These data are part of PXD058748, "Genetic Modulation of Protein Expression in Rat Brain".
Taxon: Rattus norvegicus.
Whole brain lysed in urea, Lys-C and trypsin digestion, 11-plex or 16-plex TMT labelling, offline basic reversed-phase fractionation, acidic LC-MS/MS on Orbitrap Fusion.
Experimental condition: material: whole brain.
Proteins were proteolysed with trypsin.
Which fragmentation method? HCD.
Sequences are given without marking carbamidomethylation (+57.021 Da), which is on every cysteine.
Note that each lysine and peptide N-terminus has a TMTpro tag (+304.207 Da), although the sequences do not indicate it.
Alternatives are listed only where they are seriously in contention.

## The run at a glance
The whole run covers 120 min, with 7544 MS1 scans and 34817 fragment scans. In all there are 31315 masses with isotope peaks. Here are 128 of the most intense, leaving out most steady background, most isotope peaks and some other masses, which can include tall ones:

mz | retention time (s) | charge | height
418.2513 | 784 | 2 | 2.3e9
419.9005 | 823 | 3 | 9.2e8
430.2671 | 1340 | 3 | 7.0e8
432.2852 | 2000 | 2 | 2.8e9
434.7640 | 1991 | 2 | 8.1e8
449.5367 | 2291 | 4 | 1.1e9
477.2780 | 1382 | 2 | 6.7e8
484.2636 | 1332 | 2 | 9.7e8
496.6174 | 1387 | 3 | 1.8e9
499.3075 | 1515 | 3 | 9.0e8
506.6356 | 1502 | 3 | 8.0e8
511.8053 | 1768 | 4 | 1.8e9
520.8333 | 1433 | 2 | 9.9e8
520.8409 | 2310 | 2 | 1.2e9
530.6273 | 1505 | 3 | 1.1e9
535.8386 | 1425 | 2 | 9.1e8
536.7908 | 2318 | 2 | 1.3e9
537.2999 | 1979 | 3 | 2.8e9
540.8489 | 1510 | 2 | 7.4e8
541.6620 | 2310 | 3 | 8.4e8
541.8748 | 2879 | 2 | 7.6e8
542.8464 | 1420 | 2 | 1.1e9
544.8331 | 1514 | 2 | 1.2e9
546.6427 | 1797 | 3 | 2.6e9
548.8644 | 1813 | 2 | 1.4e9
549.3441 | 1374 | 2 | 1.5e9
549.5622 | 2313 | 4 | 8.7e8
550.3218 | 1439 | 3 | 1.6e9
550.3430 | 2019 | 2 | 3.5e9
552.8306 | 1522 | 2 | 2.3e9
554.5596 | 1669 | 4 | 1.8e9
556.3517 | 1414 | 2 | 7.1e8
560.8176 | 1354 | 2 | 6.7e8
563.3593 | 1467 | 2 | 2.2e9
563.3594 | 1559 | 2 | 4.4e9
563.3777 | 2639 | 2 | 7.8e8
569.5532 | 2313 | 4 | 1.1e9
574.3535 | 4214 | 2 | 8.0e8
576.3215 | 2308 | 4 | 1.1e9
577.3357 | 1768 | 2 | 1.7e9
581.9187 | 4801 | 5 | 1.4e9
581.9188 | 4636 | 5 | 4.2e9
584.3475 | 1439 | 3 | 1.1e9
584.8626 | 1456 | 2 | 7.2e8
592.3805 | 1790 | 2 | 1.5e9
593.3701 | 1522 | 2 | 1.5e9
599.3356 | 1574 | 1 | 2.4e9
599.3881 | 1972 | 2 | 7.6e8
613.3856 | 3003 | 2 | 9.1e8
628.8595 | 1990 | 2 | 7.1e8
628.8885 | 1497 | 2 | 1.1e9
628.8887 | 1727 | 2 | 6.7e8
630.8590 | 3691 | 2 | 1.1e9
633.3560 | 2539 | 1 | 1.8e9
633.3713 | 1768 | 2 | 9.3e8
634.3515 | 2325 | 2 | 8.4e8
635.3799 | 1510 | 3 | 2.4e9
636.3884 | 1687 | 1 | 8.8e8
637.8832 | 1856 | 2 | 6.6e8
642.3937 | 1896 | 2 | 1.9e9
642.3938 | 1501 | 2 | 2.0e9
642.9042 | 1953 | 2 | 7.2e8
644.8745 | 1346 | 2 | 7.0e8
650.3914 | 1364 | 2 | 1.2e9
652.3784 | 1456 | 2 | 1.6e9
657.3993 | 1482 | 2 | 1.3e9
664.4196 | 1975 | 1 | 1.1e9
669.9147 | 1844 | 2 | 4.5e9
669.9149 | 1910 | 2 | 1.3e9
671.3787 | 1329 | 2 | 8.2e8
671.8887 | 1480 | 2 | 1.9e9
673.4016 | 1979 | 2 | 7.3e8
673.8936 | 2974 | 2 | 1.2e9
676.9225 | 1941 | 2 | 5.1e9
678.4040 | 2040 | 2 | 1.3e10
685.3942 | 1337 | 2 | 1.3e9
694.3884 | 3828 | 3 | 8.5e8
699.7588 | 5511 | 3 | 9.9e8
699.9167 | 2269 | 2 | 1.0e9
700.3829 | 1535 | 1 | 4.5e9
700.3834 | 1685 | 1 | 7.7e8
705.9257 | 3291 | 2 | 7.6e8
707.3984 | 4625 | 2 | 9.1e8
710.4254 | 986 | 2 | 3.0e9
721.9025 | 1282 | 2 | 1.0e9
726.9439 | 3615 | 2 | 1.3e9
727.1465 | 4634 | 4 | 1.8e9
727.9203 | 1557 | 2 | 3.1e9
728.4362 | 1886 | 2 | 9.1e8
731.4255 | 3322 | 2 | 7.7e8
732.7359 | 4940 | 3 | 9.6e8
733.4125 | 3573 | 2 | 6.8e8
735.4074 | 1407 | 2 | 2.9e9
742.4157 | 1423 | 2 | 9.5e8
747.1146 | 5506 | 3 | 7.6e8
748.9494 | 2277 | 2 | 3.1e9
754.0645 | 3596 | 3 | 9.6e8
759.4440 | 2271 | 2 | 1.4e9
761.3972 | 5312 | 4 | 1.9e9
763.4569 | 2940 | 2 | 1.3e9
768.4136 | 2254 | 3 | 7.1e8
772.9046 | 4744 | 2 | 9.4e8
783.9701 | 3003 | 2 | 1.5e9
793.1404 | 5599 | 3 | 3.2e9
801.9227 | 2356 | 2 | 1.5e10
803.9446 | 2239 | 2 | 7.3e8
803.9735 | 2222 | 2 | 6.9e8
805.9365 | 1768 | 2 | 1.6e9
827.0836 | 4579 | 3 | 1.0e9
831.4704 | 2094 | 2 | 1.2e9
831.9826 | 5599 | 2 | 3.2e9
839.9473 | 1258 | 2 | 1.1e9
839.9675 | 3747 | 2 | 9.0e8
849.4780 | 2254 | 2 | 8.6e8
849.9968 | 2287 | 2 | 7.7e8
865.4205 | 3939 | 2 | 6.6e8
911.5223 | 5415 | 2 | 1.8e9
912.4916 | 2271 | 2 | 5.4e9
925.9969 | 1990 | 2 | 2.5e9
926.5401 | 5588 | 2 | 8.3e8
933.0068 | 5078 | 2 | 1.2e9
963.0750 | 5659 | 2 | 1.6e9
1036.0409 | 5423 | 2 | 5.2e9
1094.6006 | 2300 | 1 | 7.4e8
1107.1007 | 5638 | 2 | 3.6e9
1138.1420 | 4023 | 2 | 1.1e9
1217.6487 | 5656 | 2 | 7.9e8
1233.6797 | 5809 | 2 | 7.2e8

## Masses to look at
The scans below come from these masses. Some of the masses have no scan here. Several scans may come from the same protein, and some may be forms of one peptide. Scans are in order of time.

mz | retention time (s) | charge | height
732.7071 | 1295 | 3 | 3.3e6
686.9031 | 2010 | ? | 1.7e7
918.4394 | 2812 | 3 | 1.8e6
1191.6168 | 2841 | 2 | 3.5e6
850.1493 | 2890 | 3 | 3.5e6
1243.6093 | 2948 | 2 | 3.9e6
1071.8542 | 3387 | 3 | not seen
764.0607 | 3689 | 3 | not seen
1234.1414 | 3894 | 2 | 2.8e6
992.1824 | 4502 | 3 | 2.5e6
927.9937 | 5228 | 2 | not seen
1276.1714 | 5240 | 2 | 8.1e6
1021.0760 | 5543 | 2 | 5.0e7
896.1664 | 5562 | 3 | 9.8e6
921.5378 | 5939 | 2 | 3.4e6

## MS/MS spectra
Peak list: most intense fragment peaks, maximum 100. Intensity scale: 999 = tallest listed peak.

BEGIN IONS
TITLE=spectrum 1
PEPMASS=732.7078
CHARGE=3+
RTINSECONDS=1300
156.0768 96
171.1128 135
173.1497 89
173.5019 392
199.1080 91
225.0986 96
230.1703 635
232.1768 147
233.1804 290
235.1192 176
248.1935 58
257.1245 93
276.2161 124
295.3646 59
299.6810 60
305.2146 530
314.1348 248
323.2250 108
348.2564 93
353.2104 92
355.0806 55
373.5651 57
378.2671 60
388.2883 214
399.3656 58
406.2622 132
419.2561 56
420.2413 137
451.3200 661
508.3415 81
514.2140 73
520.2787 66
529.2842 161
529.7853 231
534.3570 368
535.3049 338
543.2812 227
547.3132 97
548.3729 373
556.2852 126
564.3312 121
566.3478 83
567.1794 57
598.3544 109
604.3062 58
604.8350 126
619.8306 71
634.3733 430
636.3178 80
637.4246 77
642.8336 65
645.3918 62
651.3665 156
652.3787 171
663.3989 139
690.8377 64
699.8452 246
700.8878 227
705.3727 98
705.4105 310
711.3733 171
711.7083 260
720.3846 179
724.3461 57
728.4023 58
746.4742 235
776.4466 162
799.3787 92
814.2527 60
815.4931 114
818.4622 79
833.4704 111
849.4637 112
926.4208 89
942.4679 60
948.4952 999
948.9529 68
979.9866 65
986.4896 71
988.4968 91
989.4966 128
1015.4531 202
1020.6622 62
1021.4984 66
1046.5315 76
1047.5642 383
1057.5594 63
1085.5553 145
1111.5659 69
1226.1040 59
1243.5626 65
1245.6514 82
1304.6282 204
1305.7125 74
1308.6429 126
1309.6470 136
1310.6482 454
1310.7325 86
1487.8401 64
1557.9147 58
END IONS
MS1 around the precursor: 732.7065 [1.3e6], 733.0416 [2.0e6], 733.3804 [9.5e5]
Marked peaks:
m/z 451.3200: y_1
m/z 598.3544: y_2
m/z 299.6810: y_2++
m/z 1111.5659: y_7
m/z 556.2852: y_7++
m/z 406.2622: b_1
m/z 535.3049: b_2
m/z 634.3733: b_3
m/z 705.4105: b_4
m/z 776.4466: b_5
m/z 833.4704: b_6
m/z 948.4952: b_7
m/z 1085.5553: b_8
m/z 543.2812: b_8++
m/z 699.8452: b_11++
m/z 534.3570: y_2-CH4SO
m/z 663.3989: y_3-CH4SO
m/z 849.4637: y_5-CH4SO
m/z 1047.5642: y_7-CH4SO
m/z 690.8377: b_11-H2O++
m/z 378.2671: a_1
m/z 1057.5594: a_8
m/z 711.3733: precursor-CH4SO+++
m/z 314.1348: internal PTD
m/z 514.2140: internal PTDAE
m/z 305.2146: cleaved tag
m/z 711.7083: precursor-CH4SO+++ iso1
Candidate peptides:
1. TEVAAGDHPTDAEM[Oxidation]K | 99%
Protein: Peptidyl-prolyl cis-trans isomerase FKBP4 (Fkbp4, Q9QVC8)

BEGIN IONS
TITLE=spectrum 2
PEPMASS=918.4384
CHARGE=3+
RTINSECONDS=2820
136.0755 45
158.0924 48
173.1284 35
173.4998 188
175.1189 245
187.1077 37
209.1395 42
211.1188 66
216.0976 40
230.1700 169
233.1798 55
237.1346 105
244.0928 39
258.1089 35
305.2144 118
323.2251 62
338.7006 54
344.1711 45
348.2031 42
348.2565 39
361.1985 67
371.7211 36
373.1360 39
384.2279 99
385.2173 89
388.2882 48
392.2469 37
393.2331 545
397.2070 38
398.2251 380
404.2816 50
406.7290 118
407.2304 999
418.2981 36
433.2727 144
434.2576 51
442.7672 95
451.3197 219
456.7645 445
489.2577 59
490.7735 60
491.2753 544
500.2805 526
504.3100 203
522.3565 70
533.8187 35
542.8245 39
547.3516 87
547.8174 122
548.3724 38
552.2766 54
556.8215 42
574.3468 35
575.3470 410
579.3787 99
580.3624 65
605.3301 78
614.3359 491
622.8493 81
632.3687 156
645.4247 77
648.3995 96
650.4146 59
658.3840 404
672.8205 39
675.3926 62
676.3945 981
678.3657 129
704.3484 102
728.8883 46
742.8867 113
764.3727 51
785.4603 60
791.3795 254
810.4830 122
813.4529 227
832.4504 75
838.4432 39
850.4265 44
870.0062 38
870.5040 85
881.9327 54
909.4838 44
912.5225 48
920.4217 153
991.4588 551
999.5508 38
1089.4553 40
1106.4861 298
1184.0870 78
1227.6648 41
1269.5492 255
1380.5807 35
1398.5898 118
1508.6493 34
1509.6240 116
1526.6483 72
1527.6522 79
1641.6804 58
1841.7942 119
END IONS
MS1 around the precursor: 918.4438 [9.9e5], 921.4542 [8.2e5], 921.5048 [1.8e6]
Marked peaks:
m/z 175.1189: y_1
m/z 361.1985: y_2
m/z 489.2577: y_3
m/z 704.3484: y_5
m/z 791.3795: y_6
m/z 920.4217: y_7
m/z 991.4588: y_8
m/z 1106.4861: y_9
m/z 1269.5492: y_10
m/z 1398.5898: y_11
m/z 1526.6483: y_12
m/z 1641.6804: y_13
m/z 1841.7942: y_15
m/z 433.2727: b_1
m/z 504.3100: b_2
m/z 575.3470: b_3
m/z 676.3945: b_4
m/z 813.4529: b_5
m/z 407.2304: b_5++
m/z 912.5225: b_6
m/z 456.7645: b_6++
m/z 999.5508: b_7
m/z 500.2805: b_7++
m/z 556.8215: b_8++
m/z 1227.6648: b_9
m/z 614.3359: b_9++
m/z 678.3657: b_10++
m/z 742.8867: b_11++
m/z 881.9327: b_13++
m/z 158.0924: y_1-NH3
m/z 344.1711: y_2-NH3
m/z 1089.4553: y_9-NH3
m/z 1380.5807: y_11-H2O
m/z 1508.6493: y_12-H2O
m/z 1509.6240: y_12-NH3
m/z 658.3840: b_4-H2O
m/z 398.2251: b_5-H2O++
m/z 491.2753: b_7-H2O++
m/z 547.8174: b_8-H2O++
m/z 605.3301: b_9-H2O++
m/z 547.3516: a_3
m/z 648.3995: a_4
m/z 785.4603: a_5
m/z 187.1077: internal VS
m/z 209.1395: internal HV-CO
m/z 216.0976: internal SQ
m/z 237.1346: internal HV
m/z 244.0928: internal DQ
m/z 258.1089: internal QE
m/z 373.1360: internal DQE
m/z 136.0755: Imm-Y
m/z 305.2144: cleaved tag
m/z 1527.6522: y_12 iso1
Candidate peptides:
1. QAATHVSLDQEYDAESSQQWR | 99%
Protein: Trafficking protein particle complex subunit 8 (Trappc8, F1M9W9)

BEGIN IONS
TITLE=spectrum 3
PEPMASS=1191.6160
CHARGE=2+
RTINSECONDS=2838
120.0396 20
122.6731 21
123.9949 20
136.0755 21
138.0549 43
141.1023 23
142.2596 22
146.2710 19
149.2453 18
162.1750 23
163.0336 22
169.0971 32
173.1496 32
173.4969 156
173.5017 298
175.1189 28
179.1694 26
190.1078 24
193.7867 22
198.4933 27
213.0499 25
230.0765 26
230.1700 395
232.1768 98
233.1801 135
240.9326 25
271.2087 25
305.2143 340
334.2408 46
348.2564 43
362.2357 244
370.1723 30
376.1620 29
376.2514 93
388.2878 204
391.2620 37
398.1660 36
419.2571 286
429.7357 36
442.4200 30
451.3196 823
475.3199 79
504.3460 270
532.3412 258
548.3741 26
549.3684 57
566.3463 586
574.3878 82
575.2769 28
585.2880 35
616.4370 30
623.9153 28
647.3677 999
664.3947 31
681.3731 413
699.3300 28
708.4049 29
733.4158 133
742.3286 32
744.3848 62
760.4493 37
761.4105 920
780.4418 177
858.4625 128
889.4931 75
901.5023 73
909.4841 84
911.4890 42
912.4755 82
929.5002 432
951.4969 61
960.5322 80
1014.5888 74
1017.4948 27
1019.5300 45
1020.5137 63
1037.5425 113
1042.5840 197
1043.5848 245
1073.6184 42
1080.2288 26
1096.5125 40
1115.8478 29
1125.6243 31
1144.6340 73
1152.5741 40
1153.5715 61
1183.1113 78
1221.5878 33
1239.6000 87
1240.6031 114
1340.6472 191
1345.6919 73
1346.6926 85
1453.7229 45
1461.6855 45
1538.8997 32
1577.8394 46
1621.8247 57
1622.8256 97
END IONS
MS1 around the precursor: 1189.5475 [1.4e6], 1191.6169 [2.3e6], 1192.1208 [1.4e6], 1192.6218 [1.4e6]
Marked peaks:
m/z 451.3196: y_1
m/z 566.3463: y_2
m/z 681.3731: y_3
m/z 780.4418: y_4
m/z 909.4841: y_5
m/z 1037.5425: y_6
m/z 1152.5741: y_7
m/z 1239.6000: y_8
m/z 1340.6472: y_9
m/z 1453.7229: y_10
m/z 1621.8247: y_12
m/z 362.2357: b_1
m/z 419.2571: b_2
m/z 532.3412: b_3
m/z 647.3677: b_4
m/z 761.4105: b_5
m/z 858.4625: b_6
m/z 929.5002: b_7
m/z 1042.5840: b_8
m/z 1345.6919: b_11
m/z 1019.5300: y_6-H2O
m/z 1020.5137: y_6-NH3
m/z 1221.5878: y_8-H2O
m/z 744.3848: b_5-NH3
m/z 911.4890: b_7-H2O
m/z 912.4755: b_7-NH3
m/z 1125.6243: b_9-H2O
m/z 334.2408: a_1
m/z 391.2620: a_2
m/z 504.3460: a_3
m/z 733.4158: a_5
m/z 901.5023: a_7
m/z 1014.5888: a_8
m/z 1183.1113: precursor-NH3++
m/z 141.1023: internal PA-CO
m/z 169.0971: internal PA
m/z 230.0765: internal DN
m/z 398.1660: internal DNPA
m/z 585.2880: internal PAITSD
m/z 305.2143: cleaved tag
m/z 1043.5848: b_8 iso1
m/z 1240.6031: y_8 iso1
m/z 1346.6926: b_11 iso1
m/z 1622.8256: y_12 iso1
Candidate peptides:
1. GGIDNPAITSDQEVDDK | 99%
Protein: Rho GTPase-activating protein 5 (Arhgap5, A6HBI5)

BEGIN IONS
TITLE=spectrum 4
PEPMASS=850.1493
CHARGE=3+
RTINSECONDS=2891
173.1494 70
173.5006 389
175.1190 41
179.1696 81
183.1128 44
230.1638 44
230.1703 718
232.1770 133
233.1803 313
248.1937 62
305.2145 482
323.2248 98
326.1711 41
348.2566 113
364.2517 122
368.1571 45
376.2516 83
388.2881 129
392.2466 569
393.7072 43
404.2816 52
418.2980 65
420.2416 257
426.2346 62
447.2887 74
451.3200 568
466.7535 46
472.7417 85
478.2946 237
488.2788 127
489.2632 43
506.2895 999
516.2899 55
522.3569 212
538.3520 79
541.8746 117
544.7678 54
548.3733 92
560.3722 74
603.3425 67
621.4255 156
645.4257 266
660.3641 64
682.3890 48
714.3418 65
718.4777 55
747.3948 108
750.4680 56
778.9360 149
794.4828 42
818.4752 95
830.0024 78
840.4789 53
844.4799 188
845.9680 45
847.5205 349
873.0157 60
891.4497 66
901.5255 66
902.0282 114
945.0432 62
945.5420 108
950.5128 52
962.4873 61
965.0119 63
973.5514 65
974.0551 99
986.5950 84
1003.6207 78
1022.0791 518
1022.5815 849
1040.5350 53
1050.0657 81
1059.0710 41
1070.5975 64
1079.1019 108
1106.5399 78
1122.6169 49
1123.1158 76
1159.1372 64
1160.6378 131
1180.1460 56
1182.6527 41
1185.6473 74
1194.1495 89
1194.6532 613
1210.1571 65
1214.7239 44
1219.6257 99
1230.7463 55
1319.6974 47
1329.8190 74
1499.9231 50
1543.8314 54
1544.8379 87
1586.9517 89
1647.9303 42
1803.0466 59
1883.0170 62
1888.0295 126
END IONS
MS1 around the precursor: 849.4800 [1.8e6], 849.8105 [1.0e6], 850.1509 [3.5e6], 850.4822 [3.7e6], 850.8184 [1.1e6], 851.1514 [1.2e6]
Marked peaks:
m/z 451.3200: y_1
m/z 522.3569: y_2
m/z 621.4255: y_3
m/z 750.4680: y_4
m/z 847.5205: y_5
m/z 1003.6207: y_6
m/z 1230.7463: y_8
m/z 1329.8190: y_9
m/z 1499.9231: y_11
m/z 1586.9517: y_12
m/z 873.0157: y_14++
m/z 901.5255: y_15++
m/z 945.0432: y_16++
m/z 973.5514: y_17++
m/z 1022.0791: y_18++
m/z 1079.1019: y_19++
m/z 392.2466: b_1
m/z 506.2895: b_2
m/z 603.3425: b_3
m/z 660.3641: b_4
m/z 747.3948: b_5
m/z 891.4497: b_7
m/z 962.4873: b_8
m/z 1106.5399: b_10
m/z 1219.6257: b_11
m/z 986.5950: y_6-NH3
m/z 1070.5975: y_19-NH3++
m/z 488.2788: b_2-H2O
m/z 489.2632: b_2-NH3
m/z 364.2517: a_1
m/z 478.2946: a_2
m/z 844.4799: precursor-NH3+++
m/z 326.1711: internal PEV
m/z 305.2145: cleaved tag
m/z 902.0282: y_15++ iso1
m/z 945.5420: y_16++ iso1
m/z 974.0551: y_17++ iso1
m/z 1022.5815: y_18++ iso1
Candidate peptides:
1. SNPGSGSASGLVQVRPEVAK | 99%
Protein: RNA polymerase II subunit B1 CTD phosphatase Rpap2 (Rpap2, Q5I0E6)

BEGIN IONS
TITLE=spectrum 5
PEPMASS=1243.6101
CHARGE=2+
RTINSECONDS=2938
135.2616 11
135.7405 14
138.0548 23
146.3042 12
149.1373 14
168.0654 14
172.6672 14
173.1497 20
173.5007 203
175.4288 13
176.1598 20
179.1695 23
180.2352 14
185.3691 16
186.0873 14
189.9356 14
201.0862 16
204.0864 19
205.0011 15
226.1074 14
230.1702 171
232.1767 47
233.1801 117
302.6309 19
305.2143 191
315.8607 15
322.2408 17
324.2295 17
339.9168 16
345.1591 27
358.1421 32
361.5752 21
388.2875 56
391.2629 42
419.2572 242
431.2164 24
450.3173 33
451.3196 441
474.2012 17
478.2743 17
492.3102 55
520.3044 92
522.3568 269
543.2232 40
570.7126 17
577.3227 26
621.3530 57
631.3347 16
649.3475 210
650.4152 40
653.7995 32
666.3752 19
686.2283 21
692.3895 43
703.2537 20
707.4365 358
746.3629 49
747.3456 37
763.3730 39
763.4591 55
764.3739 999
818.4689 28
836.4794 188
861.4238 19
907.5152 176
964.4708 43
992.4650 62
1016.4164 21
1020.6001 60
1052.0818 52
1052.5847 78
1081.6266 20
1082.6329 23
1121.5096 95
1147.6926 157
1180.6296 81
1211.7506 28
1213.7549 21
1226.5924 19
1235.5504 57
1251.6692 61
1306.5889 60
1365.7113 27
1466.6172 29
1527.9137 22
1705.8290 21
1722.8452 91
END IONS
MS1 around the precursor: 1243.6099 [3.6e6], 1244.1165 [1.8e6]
Marked peaks:
m/z 451.3196: y_1
m/z 522.3568: y_2
m/z 650.4152: y_3
m/z 707.4365: y_4
m/z 836.4794: y_5
m/z 907.5152: y_6
m/z 1020.6001: y_7
m/z 1180.6296: y_8
m/z 1251.6692: y_9
m/z 1365.7113: y_10
m/z 1722.8452: y_13
m/z 419.2572: b_1
m/z 520.3044: b_2
m/z 649.3475: b_3
m/z 764.3739: b_4
m/z 861.4238: b_5
m/z 992.4650: b_6
m/z 1121.5096: b_7
m/z 1235.5504: b_8
m/z 1306.5889: b_9
m/z 1466.6172: b_10
m/z 818.4689: y_5-H2O
m/z 1705.8290: y_13-NH3
m/z 631.3347: b_3-H2O
m/z 746.3629: b_4-H2O
m/z 747.3456: b_4-NH3
m/z 391.2629: a_1
m/z 492.3102: a_2
m/z 621.3530: a_3
m/z 964.4708: a_6
m/z 186.0873: internal NA
m/z 201.0862: internal AE
m/z 345.1591: internal ACL
m/z 358.1421: internal PME
m/z 474.2012: internal CLAE
m/z 543.2232: internal PMENA
m/z 703.2537: internal PMENAC
m/z 305.2143: cleaved tag
Candidate peptides:
1. NTEDPMENACLAEGQAK | 99%
Protein: Tectonin beta-propeller repeat-containing protein 1 (Tecpr1, Q3ZBA0)

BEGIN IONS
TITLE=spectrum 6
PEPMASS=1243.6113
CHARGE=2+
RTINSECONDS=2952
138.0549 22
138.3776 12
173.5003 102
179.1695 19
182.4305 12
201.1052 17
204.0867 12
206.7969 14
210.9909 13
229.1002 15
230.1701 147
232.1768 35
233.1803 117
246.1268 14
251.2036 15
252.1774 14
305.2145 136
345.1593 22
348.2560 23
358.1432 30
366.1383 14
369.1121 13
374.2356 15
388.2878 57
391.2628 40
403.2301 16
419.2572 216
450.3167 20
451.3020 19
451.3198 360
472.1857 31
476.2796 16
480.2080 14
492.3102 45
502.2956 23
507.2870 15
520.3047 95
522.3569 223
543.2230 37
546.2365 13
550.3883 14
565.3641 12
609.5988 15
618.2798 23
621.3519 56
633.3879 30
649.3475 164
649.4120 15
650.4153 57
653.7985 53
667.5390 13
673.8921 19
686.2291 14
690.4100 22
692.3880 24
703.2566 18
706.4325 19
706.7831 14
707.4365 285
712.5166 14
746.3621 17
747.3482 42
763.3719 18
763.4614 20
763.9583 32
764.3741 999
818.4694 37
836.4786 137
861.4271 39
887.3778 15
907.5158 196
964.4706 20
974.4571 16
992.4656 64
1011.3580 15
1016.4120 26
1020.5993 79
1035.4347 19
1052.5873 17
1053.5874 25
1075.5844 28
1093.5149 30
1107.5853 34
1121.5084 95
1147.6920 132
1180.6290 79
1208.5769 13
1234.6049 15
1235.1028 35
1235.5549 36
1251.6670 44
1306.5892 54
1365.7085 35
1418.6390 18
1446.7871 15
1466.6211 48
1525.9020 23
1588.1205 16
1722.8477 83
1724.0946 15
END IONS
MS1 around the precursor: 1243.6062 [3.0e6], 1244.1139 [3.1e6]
Same precursor as scan 5 and at about the same time. The peaks in common include scan 5's y_4, y_5, y_6, y_7, y_8, y_9, y_10 and y_13.
Marked peaks:
m/z 451.3198: y_1
m/z 522.3569: y_2
m/z 650.4153: y_3
m/z 707.4365: y_4
m/z 836.4786: y_5
m/z 907.5158: y_6
m/z 1020.5993: y_7
m/z 1180.6290: y_8
m/z 1251.6670: y_9
m/z 1365.7085: y_10
m/z 1722.8477: y_13
m/z 419.2572: b_1
m/z 520.3047: b_2
m/z 649.3475: b_3
m/z 764.3741: b_4
m/z 861.4271: b_5
m/z 992.4656: b_6
m/z 1121.5084: b_7
m/z 1235.5549: b_8
m/z 1306.5892: b_9
m/z 1466.6211: b_10
m/z 633.3879: y_3-NH3
m/z 690.4100: y_4-NH3
m/z 818.4694: y_5-H2O
m/z 502.2956: b_2-H2O
m/z 746.3621: b_4-H2O
m/z 747.3482: b_4-NH3
m/z 974.4571: b_6-H2O
m/z 391.2628: a_1
m/z 492.3102: a_2
m/z 621.3519: a_3
m/z 964.4706: a_6
m/z 1093.5149: a_7
m/z 1234.6049: precursor-H2O++
m/z 1235.1028: precursor-NH3++
m/z 201.1052: internal PM-CO
m/z 229.1002: internal PM
m/z 345.1593: internal ACL
m/z 358.1432: internal PME
m/z 472.1857: internal PMEN
m/z 543.2230: internal PMENA
m/z 703.2566: internal PMENAC
m/z 305.2145: cleaved tag
Candidate peptides:
1. NTEDPMENACLAEGQAK | 99%
Protein: Tectonin beta-propeller repeat-containing protein 1 (Tecpr1, Q3ZBA0)

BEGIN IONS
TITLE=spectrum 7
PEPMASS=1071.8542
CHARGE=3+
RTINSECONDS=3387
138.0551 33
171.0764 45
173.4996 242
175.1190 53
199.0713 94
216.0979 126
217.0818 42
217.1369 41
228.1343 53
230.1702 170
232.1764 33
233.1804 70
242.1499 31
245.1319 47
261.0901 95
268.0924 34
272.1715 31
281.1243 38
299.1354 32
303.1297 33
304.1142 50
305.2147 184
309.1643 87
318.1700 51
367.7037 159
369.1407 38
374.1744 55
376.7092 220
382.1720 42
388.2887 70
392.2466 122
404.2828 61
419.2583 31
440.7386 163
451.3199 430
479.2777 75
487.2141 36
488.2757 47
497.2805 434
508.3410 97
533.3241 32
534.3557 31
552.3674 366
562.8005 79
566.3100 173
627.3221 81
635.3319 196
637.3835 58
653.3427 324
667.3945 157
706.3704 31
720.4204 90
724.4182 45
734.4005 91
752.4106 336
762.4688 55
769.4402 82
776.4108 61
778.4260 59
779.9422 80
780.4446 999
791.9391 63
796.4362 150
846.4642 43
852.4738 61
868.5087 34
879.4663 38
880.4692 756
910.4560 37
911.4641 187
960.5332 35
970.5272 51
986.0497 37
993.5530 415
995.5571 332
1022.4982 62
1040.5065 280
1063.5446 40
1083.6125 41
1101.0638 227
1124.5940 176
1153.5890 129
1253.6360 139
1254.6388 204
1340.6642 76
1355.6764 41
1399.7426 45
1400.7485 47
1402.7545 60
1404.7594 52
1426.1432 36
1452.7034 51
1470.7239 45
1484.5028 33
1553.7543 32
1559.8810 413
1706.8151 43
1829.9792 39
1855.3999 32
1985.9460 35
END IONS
Marked peaks:
m/z 451.3199: y_1
m/z 552.3674: y_2
m/z 667.3945: y_3
m/z 796.4362: y_4
m/z 911.4641: y_5
m/z 1040.5065: y_6
m/z 1153.5890: y_7
m/z 1254.6388: y_8
m/z 1355.6764: y_9
m/z 392.2466: b_1
m/z 479.2777: b_2
m/z 566.3100: b_3
m/z 653.3427: b_4
m/z 752.4106: b_5
m/z 880.4692: b_6
m/z 993.5530: b_7
m/z 1124.5940: b_8
m/z 1253.6360: b_9
m/z 1340.6642: b_10
m/z 534.3557: y_2-H2O
m/z 778.4260: y_4-H2O
m/z 1022.4982: y_6-H2O
m/z 1452.7034: y_10-NH3
m/z 1553.7543: y_11-NH3
m/z 635.3319: b_4-H2O
m/z 734.4005: b_5-H2O
m/z 724.4182: a_5
m/z 852.4738: a_6
m/z 199.0713: internal ES-H2O
m/z 216.0979: internal TN
m/z 217.0818: internal ES
m/z 217.1369: internal LM-CO
m/z 228.1343: internal VQ
m/z 242.1499: internal QL
m/z 245.1319: internal LM
m/z 261.0901: internal ME
m/z 303.1297: internal STN
m/z 304.1142: internal ESS
m/z 374.1744: internal LME
m/z 305.2147: cleaved tag
Candidate peptides:
1. SSSSVQLMESSESTNTTIEDEDTK | 99%
Protein: calcium/calmodulin-dependent protein kinase (Camk2a, A0A8I6AKH1)

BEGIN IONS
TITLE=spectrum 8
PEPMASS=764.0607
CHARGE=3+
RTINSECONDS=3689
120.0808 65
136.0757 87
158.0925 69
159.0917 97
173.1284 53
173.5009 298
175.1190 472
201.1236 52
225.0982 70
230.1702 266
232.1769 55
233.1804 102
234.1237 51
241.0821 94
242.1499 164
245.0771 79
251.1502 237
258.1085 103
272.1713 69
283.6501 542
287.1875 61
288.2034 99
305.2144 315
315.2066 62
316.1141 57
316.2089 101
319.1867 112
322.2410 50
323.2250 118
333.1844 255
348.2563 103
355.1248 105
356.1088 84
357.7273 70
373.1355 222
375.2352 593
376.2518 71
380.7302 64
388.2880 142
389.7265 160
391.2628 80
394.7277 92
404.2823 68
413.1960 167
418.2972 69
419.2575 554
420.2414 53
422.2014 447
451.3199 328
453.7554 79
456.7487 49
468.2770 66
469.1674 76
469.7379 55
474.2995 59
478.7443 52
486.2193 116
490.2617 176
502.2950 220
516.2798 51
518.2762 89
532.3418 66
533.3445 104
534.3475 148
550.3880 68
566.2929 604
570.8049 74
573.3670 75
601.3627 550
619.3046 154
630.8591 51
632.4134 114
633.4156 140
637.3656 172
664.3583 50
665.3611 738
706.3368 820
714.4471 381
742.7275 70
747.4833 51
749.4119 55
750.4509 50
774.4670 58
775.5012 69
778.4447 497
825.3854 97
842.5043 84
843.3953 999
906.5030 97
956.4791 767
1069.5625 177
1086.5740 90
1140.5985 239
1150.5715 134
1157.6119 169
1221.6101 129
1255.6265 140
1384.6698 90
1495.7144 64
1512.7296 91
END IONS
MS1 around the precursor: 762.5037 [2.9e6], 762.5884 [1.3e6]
Marked peaks:
m/z 175.1190: y_1
m/z 288.2034: y_2
m/z 375.2352: y_3
m/z 490.2617: y_4
m/z 619.3046: y_5
m/z 706.3368: y_6
m/z 843.3953: y_7
m/z 422.2014: y_7++
m/z 956.4791: y_8
m/z 478.7443: y_8++
m/z 1069.5625: y_9
m/z 1140.5985: y_10
m/z 570.8049: y_10++
m/z 1255.6265: y_11
m/z 1384.6698: y_12
m/z 1512.7296: y_13
m/z 419.2575: b_1
m/z 566.2929: b_2
m/z 665.3611: b_3
m/z 778.4447: b_4
m/z 906.5030: b_5
m/z 1150.5715: b_7
m/z 1221.6101: b_8
m/z 158.0925: y_1-NH3
m/z 825.3854: y_7-H2O
m/z 413.1960: y_7-H2O++
m/z 469.7379: y_8-H2O++
m/z 1495.7144: y_13-NH3
m/z 502.2950: b_2-CH4SO
m/z 601.3627: b_3-CH4SO
m/z 714.4471: b_4-CH4SO
m/z 842.5043: b_5-CH4SO
m/z 1086.5740: b_7-CH4SO
m/z 1157.6119: b_8-CH4SO
m/z 391.2628: a_1
m/z 637.3656: a_3
m/z 750.4509: a_4
m/z 742.7275: precursor-CH4SO+++
m/z 173.1284: internal SL-CO
m/z 201.1236: internal SL
m/z 225.0982: internal HS
m/z 242.1499: internal LQ
m/z 245.0771: internal ED
m/z 251.1502: internal LH
m/z 258.1085: internal QE
m/z 316.1141: internal EDA
m/z 355.1248: internal QED-H2O
m/z 373.1355: internal QED
m/z 469.1674: internal HSED
m/z 486.2193: internal LQED
m/z 305.2144: cleaved tag
Candidate peptides:
1. NM[Oxidation]VLQEDAILHSEDSLR | 99%
Protein: BLOC-1-related complex subunit 7 (Borcs7, A6JHN6)

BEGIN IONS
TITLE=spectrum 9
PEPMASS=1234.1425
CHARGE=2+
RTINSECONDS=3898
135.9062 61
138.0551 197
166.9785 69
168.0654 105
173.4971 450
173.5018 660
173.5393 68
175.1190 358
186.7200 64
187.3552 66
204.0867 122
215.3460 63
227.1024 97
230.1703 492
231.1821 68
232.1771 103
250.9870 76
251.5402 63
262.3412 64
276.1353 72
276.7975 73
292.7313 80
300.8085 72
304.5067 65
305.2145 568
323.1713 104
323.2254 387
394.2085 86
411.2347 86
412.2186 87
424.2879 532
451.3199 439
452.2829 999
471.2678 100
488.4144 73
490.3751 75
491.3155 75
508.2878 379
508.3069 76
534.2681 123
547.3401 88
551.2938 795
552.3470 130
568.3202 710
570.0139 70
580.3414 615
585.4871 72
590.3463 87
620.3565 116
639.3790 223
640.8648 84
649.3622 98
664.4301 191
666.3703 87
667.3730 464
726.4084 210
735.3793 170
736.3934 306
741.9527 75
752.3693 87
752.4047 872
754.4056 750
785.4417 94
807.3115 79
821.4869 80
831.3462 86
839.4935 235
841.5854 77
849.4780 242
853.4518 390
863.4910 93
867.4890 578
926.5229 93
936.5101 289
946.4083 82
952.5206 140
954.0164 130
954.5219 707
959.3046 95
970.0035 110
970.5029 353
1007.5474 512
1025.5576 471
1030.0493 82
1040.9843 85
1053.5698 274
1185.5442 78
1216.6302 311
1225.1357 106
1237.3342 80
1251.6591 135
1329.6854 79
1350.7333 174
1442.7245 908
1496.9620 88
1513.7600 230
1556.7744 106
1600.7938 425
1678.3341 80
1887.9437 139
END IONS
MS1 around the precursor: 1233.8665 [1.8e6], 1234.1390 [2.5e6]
Marked peaks:
m/z 175.1190: y_1
m/z 471.2678: y_4
m/z 568.3202: y_5
m/z 752.4047: y_7
m/z 853.4518: y_8
m/z 952.5206: y_9
m/z 1053.5698: y_10
m/z 1216.6302: y_11
m/z 1442.7245: y_13
m/z 1513.7600: y_14
m/z 1600.7938: y_15
m/z 1887.9437: y_18
m/z 452.2829: b_1
m/z 580.3414: b_2
m/z 667.3730: b_3
m/z 754.4056: b_4
m/z 867.4890: b_5
m/z 954.5219: b_6
m/z 1025.5576: b_7
m/z 1251.6591: b_9
m/z 551.2938: y_5-NH3
m/z 735.3793: y_7-NH3
m/z 649.3622: b_3-H2O
m/z 736.3934: b_4-H2O
m/z 849.4780: b_5-H2O
m/z 936.5101: b_6-H2O
m/z 1007.5474: b_7-H2O
m/z 424.2879: a_1
m/z 552.3470: a_2
m/z 639.3790: a_3
m/z 726.4084: a_4
m/z 839.4935: a_5
m/z 926.5229: a_6
m/z 1225.1357: precursor-H2O++
m/z 227.1024: internal PE
m/z 323.1713: internal PPQ
m/z 394.2085: internal PPQA
m/z 305.2145: cleaved tag
Candidate peptides:
1. FQSSISAPEYTVTPSPPQAR | 99%
Protein: Mitochondrial fission factor (Mff, A0A0G2K2M2)

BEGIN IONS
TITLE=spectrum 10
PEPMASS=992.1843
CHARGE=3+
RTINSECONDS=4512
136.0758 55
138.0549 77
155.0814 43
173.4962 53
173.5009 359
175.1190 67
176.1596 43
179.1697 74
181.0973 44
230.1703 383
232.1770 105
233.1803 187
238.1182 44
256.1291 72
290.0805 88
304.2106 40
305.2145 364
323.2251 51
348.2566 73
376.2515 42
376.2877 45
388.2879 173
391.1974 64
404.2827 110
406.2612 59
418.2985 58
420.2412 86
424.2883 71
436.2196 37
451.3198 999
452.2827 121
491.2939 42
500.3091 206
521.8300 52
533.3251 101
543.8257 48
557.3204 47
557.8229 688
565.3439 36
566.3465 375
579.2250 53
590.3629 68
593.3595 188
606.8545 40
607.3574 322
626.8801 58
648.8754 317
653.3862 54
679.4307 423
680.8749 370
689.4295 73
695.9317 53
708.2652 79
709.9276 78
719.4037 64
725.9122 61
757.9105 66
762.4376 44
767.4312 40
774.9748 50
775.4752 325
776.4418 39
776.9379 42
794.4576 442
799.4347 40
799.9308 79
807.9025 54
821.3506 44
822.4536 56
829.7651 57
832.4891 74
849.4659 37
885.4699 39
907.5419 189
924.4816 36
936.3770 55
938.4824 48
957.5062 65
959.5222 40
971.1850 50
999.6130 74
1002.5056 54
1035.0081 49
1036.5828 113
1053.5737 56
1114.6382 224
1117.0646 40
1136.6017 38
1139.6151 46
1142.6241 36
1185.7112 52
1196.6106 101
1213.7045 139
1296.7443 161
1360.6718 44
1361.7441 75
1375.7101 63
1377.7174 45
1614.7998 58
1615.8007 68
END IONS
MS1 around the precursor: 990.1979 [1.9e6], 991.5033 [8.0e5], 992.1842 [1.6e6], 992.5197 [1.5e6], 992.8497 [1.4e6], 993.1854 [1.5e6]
Marked peaks:
m/z 451.3198: y_1
m/z 566.3465: y_2
m/z 679.4307: y_3
m/z 794.4576: y_4
m/z 907.5419: y_5
m/z 1036.5828: y_6
m/z 1196.6106: y_7
m/z 1614.7998: y_11
m/z 807.9025: y_11++
m/z 452.2827: b_1
m/z 999.6130: b_3
m/z 500.3091: b_3++
m/z 1114.6382: b_4
m/z 557.8229: b_4++
m/z 1213.7045: b_5
m/z 607.3574: b_5++
m/z 680.8749: b_6++
m/z 757.9105: b_8++
m/z 776.4418: y_4-H2O
m/z 1296.7443: b_6-CH4SO
m/z 799.4347: b_9-H2O++
m/z 424.2883: a_1
m/z 1185.7112: a_5
m/z 155.0814: internal PG
m/z 238.1182: internal PGT-H2O
m/z 256.1291: internal PGT
m/z 290.0805: internal CE
m/z 579.2250: internal PGTYC
m/z 708.2652: internal PGTYCE
m/z 136.0758: Imm-Y
m/z 305.2145: cleaved tag
m/z 1615.8007: y_11 iso1
Candidate peptides:
1. FKDDVM[Oxidation]PGTYCEIDLDK | 99%
Protein: Transmembrane 9 superfamily member (Tm9sf3, D3ZUD8)

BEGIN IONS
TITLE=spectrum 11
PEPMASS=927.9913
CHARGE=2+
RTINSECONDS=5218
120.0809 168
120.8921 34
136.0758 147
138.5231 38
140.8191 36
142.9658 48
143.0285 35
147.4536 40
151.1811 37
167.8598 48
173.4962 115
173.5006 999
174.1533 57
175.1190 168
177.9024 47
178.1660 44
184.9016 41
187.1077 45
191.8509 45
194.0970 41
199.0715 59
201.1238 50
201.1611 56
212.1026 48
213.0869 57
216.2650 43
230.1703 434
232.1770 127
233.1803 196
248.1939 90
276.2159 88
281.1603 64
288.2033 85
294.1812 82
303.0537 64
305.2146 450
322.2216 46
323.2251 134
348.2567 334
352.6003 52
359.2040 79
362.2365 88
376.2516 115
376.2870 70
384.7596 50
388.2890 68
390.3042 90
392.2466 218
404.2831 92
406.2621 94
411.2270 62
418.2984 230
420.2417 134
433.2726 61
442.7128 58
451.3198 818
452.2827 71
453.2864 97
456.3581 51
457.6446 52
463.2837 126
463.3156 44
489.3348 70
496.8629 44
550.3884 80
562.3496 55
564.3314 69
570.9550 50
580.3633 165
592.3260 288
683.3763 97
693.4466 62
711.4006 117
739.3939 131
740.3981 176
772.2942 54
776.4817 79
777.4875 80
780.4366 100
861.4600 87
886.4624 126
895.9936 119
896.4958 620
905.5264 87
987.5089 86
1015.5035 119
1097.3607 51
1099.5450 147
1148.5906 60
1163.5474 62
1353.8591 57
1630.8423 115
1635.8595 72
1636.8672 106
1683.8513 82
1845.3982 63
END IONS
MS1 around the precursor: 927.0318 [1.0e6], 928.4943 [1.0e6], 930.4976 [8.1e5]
Marked peaks:
m/z 451.3198: y_1
m/z 580.3633: y_2
m/z 693.4466: y_3
m/z 392.2466: b_1
m/z 463.2837: b_2
m/z 592.3260: b_3
m/z 739.3939: b_4
m/z 886.4624: b_5
m/z 1015.5035: b_6
m/z 562.3496: y_2-H2O
m/z 776.4817: y_4-CH4SO
m/z 905.5264: y_5-CH4SO
m/z 564.3314: a_3
m/z 711.4006: a_4
m/z 987.5089: a_6
m/z 895.9936: precursor-CH4SO++
m/z 120.0809: Imm-F
m/z 305.2146: cleaved tag
m/z 777.4875: y_4-CH4SO iso1
Candidate peptides:
1. SAEFFEM[Oxidation]LEK | 99%
Protein: RAP1 GTPase activating protein 2 (Rap1gap2, A0A8I6AMZ1)

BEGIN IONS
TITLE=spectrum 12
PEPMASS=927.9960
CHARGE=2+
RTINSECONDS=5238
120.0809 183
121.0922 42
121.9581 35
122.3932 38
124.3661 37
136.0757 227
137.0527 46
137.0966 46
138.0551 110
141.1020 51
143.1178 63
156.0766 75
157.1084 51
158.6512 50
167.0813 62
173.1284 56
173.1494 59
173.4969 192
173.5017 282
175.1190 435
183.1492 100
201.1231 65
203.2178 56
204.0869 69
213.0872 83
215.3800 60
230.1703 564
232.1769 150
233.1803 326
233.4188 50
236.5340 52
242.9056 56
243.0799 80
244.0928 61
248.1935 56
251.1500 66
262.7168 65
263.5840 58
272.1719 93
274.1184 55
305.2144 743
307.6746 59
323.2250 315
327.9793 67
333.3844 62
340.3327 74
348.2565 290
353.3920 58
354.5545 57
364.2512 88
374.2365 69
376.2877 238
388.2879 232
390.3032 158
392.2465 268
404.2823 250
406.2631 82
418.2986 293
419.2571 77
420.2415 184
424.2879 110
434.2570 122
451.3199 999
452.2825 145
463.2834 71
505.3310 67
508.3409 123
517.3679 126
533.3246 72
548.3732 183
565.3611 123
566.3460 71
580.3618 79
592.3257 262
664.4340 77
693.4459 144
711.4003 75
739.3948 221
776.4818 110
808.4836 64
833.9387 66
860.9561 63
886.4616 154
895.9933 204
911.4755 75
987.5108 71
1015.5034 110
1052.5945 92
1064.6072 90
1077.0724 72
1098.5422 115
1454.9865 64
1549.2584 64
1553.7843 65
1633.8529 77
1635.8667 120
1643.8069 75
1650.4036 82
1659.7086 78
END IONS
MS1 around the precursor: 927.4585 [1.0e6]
Same precursor as scan 11 and at about the same time. Recurring here: scan 11's b_2, b_3, b_4, b_5, b_6, y_1, y_2 and y_3.
Marked peaks:
m/z 451.3199: y_1
m/z 580.3618: y_2
m/z 693.4459: y_3
m/z 392.2465: b_1
m/z 463.2834: b_2
m/z 592.3257: b_3
m/z 739.3948: b_4
m/z 886.4616: b_5
m/z 1015.5034: b_6
m/z 776.4818: y_4-CH4SO
m/z 1052.5945: y_6-CH4SO
m/z 1098.5422: b_7-CH4SO
m/z 364.2512: a_1
m/z 711.4003: a_4
m/z 987.5108: a_6
m/z 895.9933: precursor-CH4SO++
m/z 120.0809: Imm-F
m/z 305.2144: cleaved tag
Candidate peptides:
1. SAEFFEM[Oxidation]LEK | 99%
Protein: RAP1 GTPase activating protein 2 (Rap1gap2, A0A8I6AMZ1)

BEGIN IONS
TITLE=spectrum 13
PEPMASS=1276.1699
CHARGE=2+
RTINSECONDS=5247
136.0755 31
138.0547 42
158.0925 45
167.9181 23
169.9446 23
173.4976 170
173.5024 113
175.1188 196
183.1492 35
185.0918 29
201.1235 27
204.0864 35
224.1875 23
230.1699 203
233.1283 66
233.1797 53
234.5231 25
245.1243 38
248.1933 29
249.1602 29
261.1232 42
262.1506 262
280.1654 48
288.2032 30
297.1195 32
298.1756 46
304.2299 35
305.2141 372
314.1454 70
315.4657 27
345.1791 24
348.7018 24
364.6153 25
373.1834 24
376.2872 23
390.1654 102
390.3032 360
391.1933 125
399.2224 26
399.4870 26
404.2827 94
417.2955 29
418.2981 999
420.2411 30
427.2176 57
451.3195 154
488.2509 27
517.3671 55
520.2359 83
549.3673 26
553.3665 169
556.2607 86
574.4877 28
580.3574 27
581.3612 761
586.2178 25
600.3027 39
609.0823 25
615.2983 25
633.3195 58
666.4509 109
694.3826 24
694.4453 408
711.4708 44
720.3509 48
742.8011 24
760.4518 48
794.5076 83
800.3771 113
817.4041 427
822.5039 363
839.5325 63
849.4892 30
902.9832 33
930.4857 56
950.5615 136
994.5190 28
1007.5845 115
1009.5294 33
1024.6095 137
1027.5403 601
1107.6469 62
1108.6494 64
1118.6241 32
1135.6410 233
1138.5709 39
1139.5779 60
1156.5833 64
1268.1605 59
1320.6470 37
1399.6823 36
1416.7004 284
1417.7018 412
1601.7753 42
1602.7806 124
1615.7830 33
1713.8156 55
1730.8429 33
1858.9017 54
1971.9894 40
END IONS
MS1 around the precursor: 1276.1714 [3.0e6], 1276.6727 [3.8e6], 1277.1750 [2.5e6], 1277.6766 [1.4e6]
Marked peaks:
m/z 175.1188: y_1
m/z 262.1506: y_2
m/z 391.1933: y_3
m/z 520.2359: y_4
m/z 633.3195: y_5
m/z 720.3509: y_6
m/z 817.4041: y_7
m/z 930.4857: y_8
m/z 1027.5403: y_9
m/z 1156.5833: y_10
m/z 1416.7004: y_12
m/z 1601.7753: y_14
m/z 418.2981: b_1
m/z 581.3612: b_2
m/z 694.4453: b_3
m/z 822.5039: b_4
m/z 950.5615: b_5
m/z 1007.5845: b_6
m/z 1135.6410: b_7
m/z 158.0925: y_1-NH3
m/z 245.1243: y_2-NH3
m/z 373.1834: y_3-H2O
m/z 800.3771: y_7-NH3
m/z 1009.5294: y_9-H2O
m/z 1138.5709: y_10-H2O
m/z 1399.6823: y_12-NH3
m/z 1118.6241: b_7-NH3
m/z 390.3032: a_1
m/z 553.3665: a_2
m/z 666.4509: a_3
m/z 794.5076: a_4
m/z 1107.6469: a_7
m/z 185.0918: internal PS
m/z 201.1235: internal SL
m/z 233.1283: internal PY-CO
m/z 261.1232: internal PY
m/z 280.1654: internal LPS-H2O
m/z 298.1756: internal LPS
m/z 314.1454: internal QQG
m/z 390.1654: internal PYE
m/z 427.2176: internal PSLE
m/z 556.2607: internal PSLEE
m/z 600.3027: internal PYEPL
m/z 136.0755: Imm-Y
m/z 305.2141: cleaved tag
m/z 1108.6494: a_7 iso1
m/z 1417.7018: y_12 iso1
Candidate peptides:
1. LYLQQGQPYEPLPSLEESR | 99%
Protein: Nicotinate phosphoribosyltransferase (Naprt, Q6XQN1)

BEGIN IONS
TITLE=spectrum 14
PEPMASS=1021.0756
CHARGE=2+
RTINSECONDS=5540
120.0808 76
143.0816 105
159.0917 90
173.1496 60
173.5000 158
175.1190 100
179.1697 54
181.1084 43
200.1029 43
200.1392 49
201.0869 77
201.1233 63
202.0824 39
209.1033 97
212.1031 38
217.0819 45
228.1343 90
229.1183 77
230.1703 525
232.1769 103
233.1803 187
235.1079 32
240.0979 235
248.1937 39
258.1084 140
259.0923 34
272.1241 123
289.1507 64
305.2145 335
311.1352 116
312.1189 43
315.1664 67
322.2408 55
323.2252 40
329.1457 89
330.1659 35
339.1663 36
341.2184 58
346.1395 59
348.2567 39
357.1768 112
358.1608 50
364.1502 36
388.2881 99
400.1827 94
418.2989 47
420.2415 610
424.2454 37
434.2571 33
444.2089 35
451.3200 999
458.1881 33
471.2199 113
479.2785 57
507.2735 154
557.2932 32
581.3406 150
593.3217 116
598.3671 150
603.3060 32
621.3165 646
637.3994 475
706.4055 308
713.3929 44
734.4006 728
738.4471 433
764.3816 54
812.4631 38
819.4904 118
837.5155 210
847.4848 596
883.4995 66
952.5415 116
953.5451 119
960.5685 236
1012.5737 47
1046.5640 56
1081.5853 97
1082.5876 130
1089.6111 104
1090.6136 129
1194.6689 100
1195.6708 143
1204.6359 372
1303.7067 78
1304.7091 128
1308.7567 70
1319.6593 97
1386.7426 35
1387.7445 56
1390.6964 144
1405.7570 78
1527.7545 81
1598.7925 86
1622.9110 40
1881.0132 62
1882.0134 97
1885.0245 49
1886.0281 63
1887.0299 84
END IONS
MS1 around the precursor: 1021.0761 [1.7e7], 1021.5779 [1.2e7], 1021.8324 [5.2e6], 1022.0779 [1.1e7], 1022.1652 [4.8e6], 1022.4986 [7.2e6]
Marked peaks:
m/z 451.3200: y_1
m/z 637.3994: y_2
m/z 738.4471: y_3
m/z 837.5155: y_4
m/z 952.5415: y_5
m/z 1081.5853: y_6
m/z 1194.6689: y_7
m/z 420.2415: b_1
m/z 507.2735: b_2
m/z 621.3165: b_3
m/z 734.4006: b_4
m/z 847.4848: b_5
m/z 960.5685: b_6
m/z 1089.6111: b_7
m/z 1204.6359: b_8
m/z 1303.7067: b_9
m/z 603.3060: b_3-H2O
m/z 1386.7426: b_10-H2O
m/z 479.2785: a_2
m/z 593.3217: a_3
m/z 706.4055: a_4
m/z 819.4904: a_5
m/z 200.1392: internal NL-CO
m/z 201.1233: internal VT
m/z 202.0824: internal SN
m/z 228.1343: internal NL
m/z 315.1664: internal SNL
m/z 341.2184: internal NLL
m/z 358.1608: internal LED
m/z 159.0917: Imm-W
m/z 305.2145: cleaved tag
m/z 953.5451: y_5 iso1
m/z 1082.5876: y_6 iso1
m/z 1090.6136: b_7 iso1
m/z 1195.6708: y_7 iso1
m/z 1387.7445: b_10-H2O iso1
Candidate peptides:
1. DSNLLLEDVTWK | 99%
Protein: Pyruvate dehydrogenase phosphatase regulatory subunit, mitochondrial (Pdpr, A0A8I5ZQQ3)

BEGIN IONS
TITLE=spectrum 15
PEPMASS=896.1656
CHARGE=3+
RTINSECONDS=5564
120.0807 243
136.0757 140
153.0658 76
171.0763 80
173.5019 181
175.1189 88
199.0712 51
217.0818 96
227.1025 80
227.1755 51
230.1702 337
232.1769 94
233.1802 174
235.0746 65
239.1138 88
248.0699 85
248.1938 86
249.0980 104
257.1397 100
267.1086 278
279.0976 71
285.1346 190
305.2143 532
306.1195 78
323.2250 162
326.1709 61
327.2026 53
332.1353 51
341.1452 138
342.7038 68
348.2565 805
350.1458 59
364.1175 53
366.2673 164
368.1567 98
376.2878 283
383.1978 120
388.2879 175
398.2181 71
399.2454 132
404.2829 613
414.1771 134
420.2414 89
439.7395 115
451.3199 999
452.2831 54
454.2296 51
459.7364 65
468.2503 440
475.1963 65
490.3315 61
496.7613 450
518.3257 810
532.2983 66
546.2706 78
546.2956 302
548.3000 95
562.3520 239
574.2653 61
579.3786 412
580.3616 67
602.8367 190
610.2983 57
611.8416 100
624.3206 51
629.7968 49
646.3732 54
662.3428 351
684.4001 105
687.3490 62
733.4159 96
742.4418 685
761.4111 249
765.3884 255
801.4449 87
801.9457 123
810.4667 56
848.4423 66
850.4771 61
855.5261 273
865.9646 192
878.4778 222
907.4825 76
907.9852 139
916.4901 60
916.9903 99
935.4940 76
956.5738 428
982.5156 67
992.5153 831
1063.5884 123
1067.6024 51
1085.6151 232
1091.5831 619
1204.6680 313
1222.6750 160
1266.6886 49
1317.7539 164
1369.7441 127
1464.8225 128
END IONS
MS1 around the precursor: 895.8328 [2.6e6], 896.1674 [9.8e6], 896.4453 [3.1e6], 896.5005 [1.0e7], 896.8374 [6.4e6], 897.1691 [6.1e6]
Marked peaks:
m/z 451.3199: y_1
m/z 579.3786: y_2
m/z 742.4418: y_3
m/z 855.5261: y_4
m/z 956.5738: y_5
m/z 1085.6151: y_6
m/z 1222.6750: y_7
m/z 611.8416: y_7++
m/z 1369.7441: y_8
m/z 404.2829: b_1
m/z 518.3257: b_2
m/z 765.3884: b_4
m/z 878.4778: b_5
m/z 935.4940: b_6
m/z 992.5153: b_7
m/z 1091.5831: b_8
m/z 1204.6680: b_9
m/z 1317.7539: b_10
m/z 1464.8225: b_11
m/z 801.4449: b_12++
m/z 865.9646: b_13++
m/z 916.4901: b_14++
m/z 562.3520: y_2-NH3
m/z 1067.6024: y_6-H2O
m/z 602.8367: y_7-H2O++
m/z 907.4825: b_14-H2O++
m/z 376.2878: a_1
m/z 490.3315: a_2
m/z 850.4771: a_5
m/z 1063.5884: a_8
m/z 227.1755: internal IL
m/z 239.1138: internal HE-CO
m/z 248.0699: internal SC
m/z 249.0980: internal HE-H2O
m/z 257.1397: internal FH-CO
m/z 267.1086: internal HE
m/z 285.1346: internal FH
m/z 327.2026: internal IGGV
m/z 350.1458: internal HET-H2O
m/z 368.1567: internal HET
m/z 398.2181: internal LFH
m/z 414.1771: internal FHE
m/z 475.1963: internal NSCI
m/z 120.0807: Imm-F
m/z 136.0757: Imm-Y
m/z 305.2143: cleaved tag
m/z 801.9457: b_12++ iso1
m/z 907.9852: b_14-H2O++ iso1
m/z 916.9903: b_14++ iso1
Candidate peptides:
1. VNSCIGGVILFHETLYQK | 99%
Protein: a variant or close relative of Fructose-bisphosphate aldolase A (Aldoa, P05065)

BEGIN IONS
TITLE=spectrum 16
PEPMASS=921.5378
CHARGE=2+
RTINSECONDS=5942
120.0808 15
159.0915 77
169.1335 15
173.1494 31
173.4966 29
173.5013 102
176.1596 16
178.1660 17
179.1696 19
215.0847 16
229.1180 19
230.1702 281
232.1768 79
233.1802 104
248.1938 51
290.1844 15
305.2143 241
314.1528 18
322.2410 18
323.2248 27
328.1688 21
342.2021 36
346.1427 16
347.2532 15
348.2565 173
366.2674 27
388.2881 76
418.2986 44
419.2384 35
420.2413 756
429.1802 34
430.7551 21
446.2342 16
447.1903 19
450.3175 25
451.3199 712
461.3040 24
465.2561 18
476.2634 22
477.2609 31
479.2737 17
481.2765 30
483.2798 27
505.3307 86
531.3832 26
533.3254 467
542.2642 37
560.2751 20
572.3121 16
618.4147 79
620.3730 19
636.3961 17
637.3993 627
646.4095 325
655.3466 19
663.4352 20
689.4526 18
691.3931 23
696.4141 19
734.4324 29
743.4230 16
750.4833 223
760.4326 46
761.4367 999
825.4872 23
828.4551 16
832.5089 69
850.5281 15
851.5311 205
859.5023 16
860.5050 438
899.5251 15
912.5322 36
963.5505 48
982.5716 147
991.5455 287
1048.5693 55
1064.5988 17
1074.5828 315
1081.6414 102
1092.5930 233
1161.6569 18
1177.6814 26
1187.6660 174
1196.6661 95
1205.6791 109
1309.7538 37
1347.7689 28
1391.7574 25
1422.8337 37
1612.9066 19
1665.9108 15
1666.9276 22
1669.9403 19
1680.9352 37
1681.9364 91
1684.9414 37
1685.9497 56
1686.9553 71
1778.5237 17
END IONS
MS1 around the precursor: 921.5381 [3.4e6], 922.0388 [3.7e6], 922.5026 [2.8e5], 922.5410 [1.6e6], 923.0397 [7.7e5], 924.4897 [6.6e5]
Marked peaks:
m/z 451.3199: y_1
m/z 637.3993: y_2
m/z 750.4833: y_3
m/z 851.5311: y_4
m/z 982.5716: y_5
m/z 1081.6414: y_6
m/z 1196.6661: y_7
m/z 1309.7538: y_8
m/z 1422.8337: y_9
m/z 420.2413: b_1
m/z 533.3254: b_2
m/z 646.4095: b_3
m/z 761.4367: b_4
m/z 860.5050: b_5
m/z 991.5455: b_6
m/z 1092.5930: b_7
m/z 1205.6791: b_8
m/z 1391.7574: b_9
m/z 620.3730: y_2-NH3
m/z 483.2798: y_5-NH3++
m/z 743.4230: b_4-H2O
m/z 1074.5828: b_7-H2O
m/z 1187.6660: b_8-H2O
m/z 505.3307: a_2
m/z 618.4147: a_3
m/z 832.5089: a_5
m/z 963.5505: a_6
m/z 1064.5988: a_7
m/z 1177.6814: a_8
m/z 912.5322: precursor-H2O++
m/z 229.1180: internal ID
m/z 342.2021: internal LID
m/z 346.1427: internal DVM
m/z 447.1903: internal DVMT
m/z 159.0915: Imm-W
m/z 305.2143: cleaved tag
Candidate peptides:
1. DLIDVMTLWK | 99%
Protein: F-box only protein 6 (Fbxo6, Q923V4)

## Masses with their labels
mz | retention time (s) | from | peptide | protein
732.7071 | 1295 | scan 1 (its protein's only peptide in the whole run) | TEVAAGDHPTDAEM[Oxidation]K | Fkbp4 (rests on one peptide)
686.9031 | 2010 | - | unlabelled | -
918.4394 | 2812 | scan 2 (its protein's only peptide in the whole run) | QAATHVSLDQEYDAESSQQWR | Trappc8 (rests on one peptide)
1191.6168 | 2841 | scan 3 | GGIDNPAITSDQEVDDK | Arhgap5
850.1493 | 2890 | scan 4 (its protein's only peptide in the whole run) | SNPGSGSASGLVQVRPEVAK | Rpap2 (rests on one peptide)
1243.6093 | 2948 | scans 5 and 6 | NTEDPMENACLAEGQAK | Tecpr1
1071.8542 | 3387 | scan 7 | SSSSVQLMESSESTNTTIEDEDTK | Camk2a
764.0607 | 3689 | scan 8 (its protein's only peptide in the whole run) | NM[Oxidation]VLQEDAILHSEDSLR | Borcs7 (rests on one peptide)
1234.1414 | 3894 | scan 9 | FQSSISAPEYTVTPSPPQAR | Mff
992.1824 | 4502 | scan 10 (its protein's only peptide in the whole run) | FKDDVM[Oxidation]PGTYCEIDLDK | Tm9sf3 (rests on one peptide)
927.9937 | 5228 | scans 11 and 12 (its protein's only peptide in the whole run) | SAEFFEM[Oxidation]LEK | Rap1gap2 (rests on one peptide)
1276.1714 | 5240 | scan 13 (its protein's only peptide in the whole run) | LYLQQGQPYEPLPSLEESR | Naprt (rests on one peptide)
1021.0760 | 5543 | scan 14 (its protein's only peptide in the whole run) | DSNLLLEDVTWK | Pdpr (rests on one peptide)
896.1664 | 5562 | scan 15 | VNSCIGGVILFHETLYQK | a variant or close relative of Aldoa
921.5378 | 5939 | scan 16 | DLIDVMTLWK | Fbxo6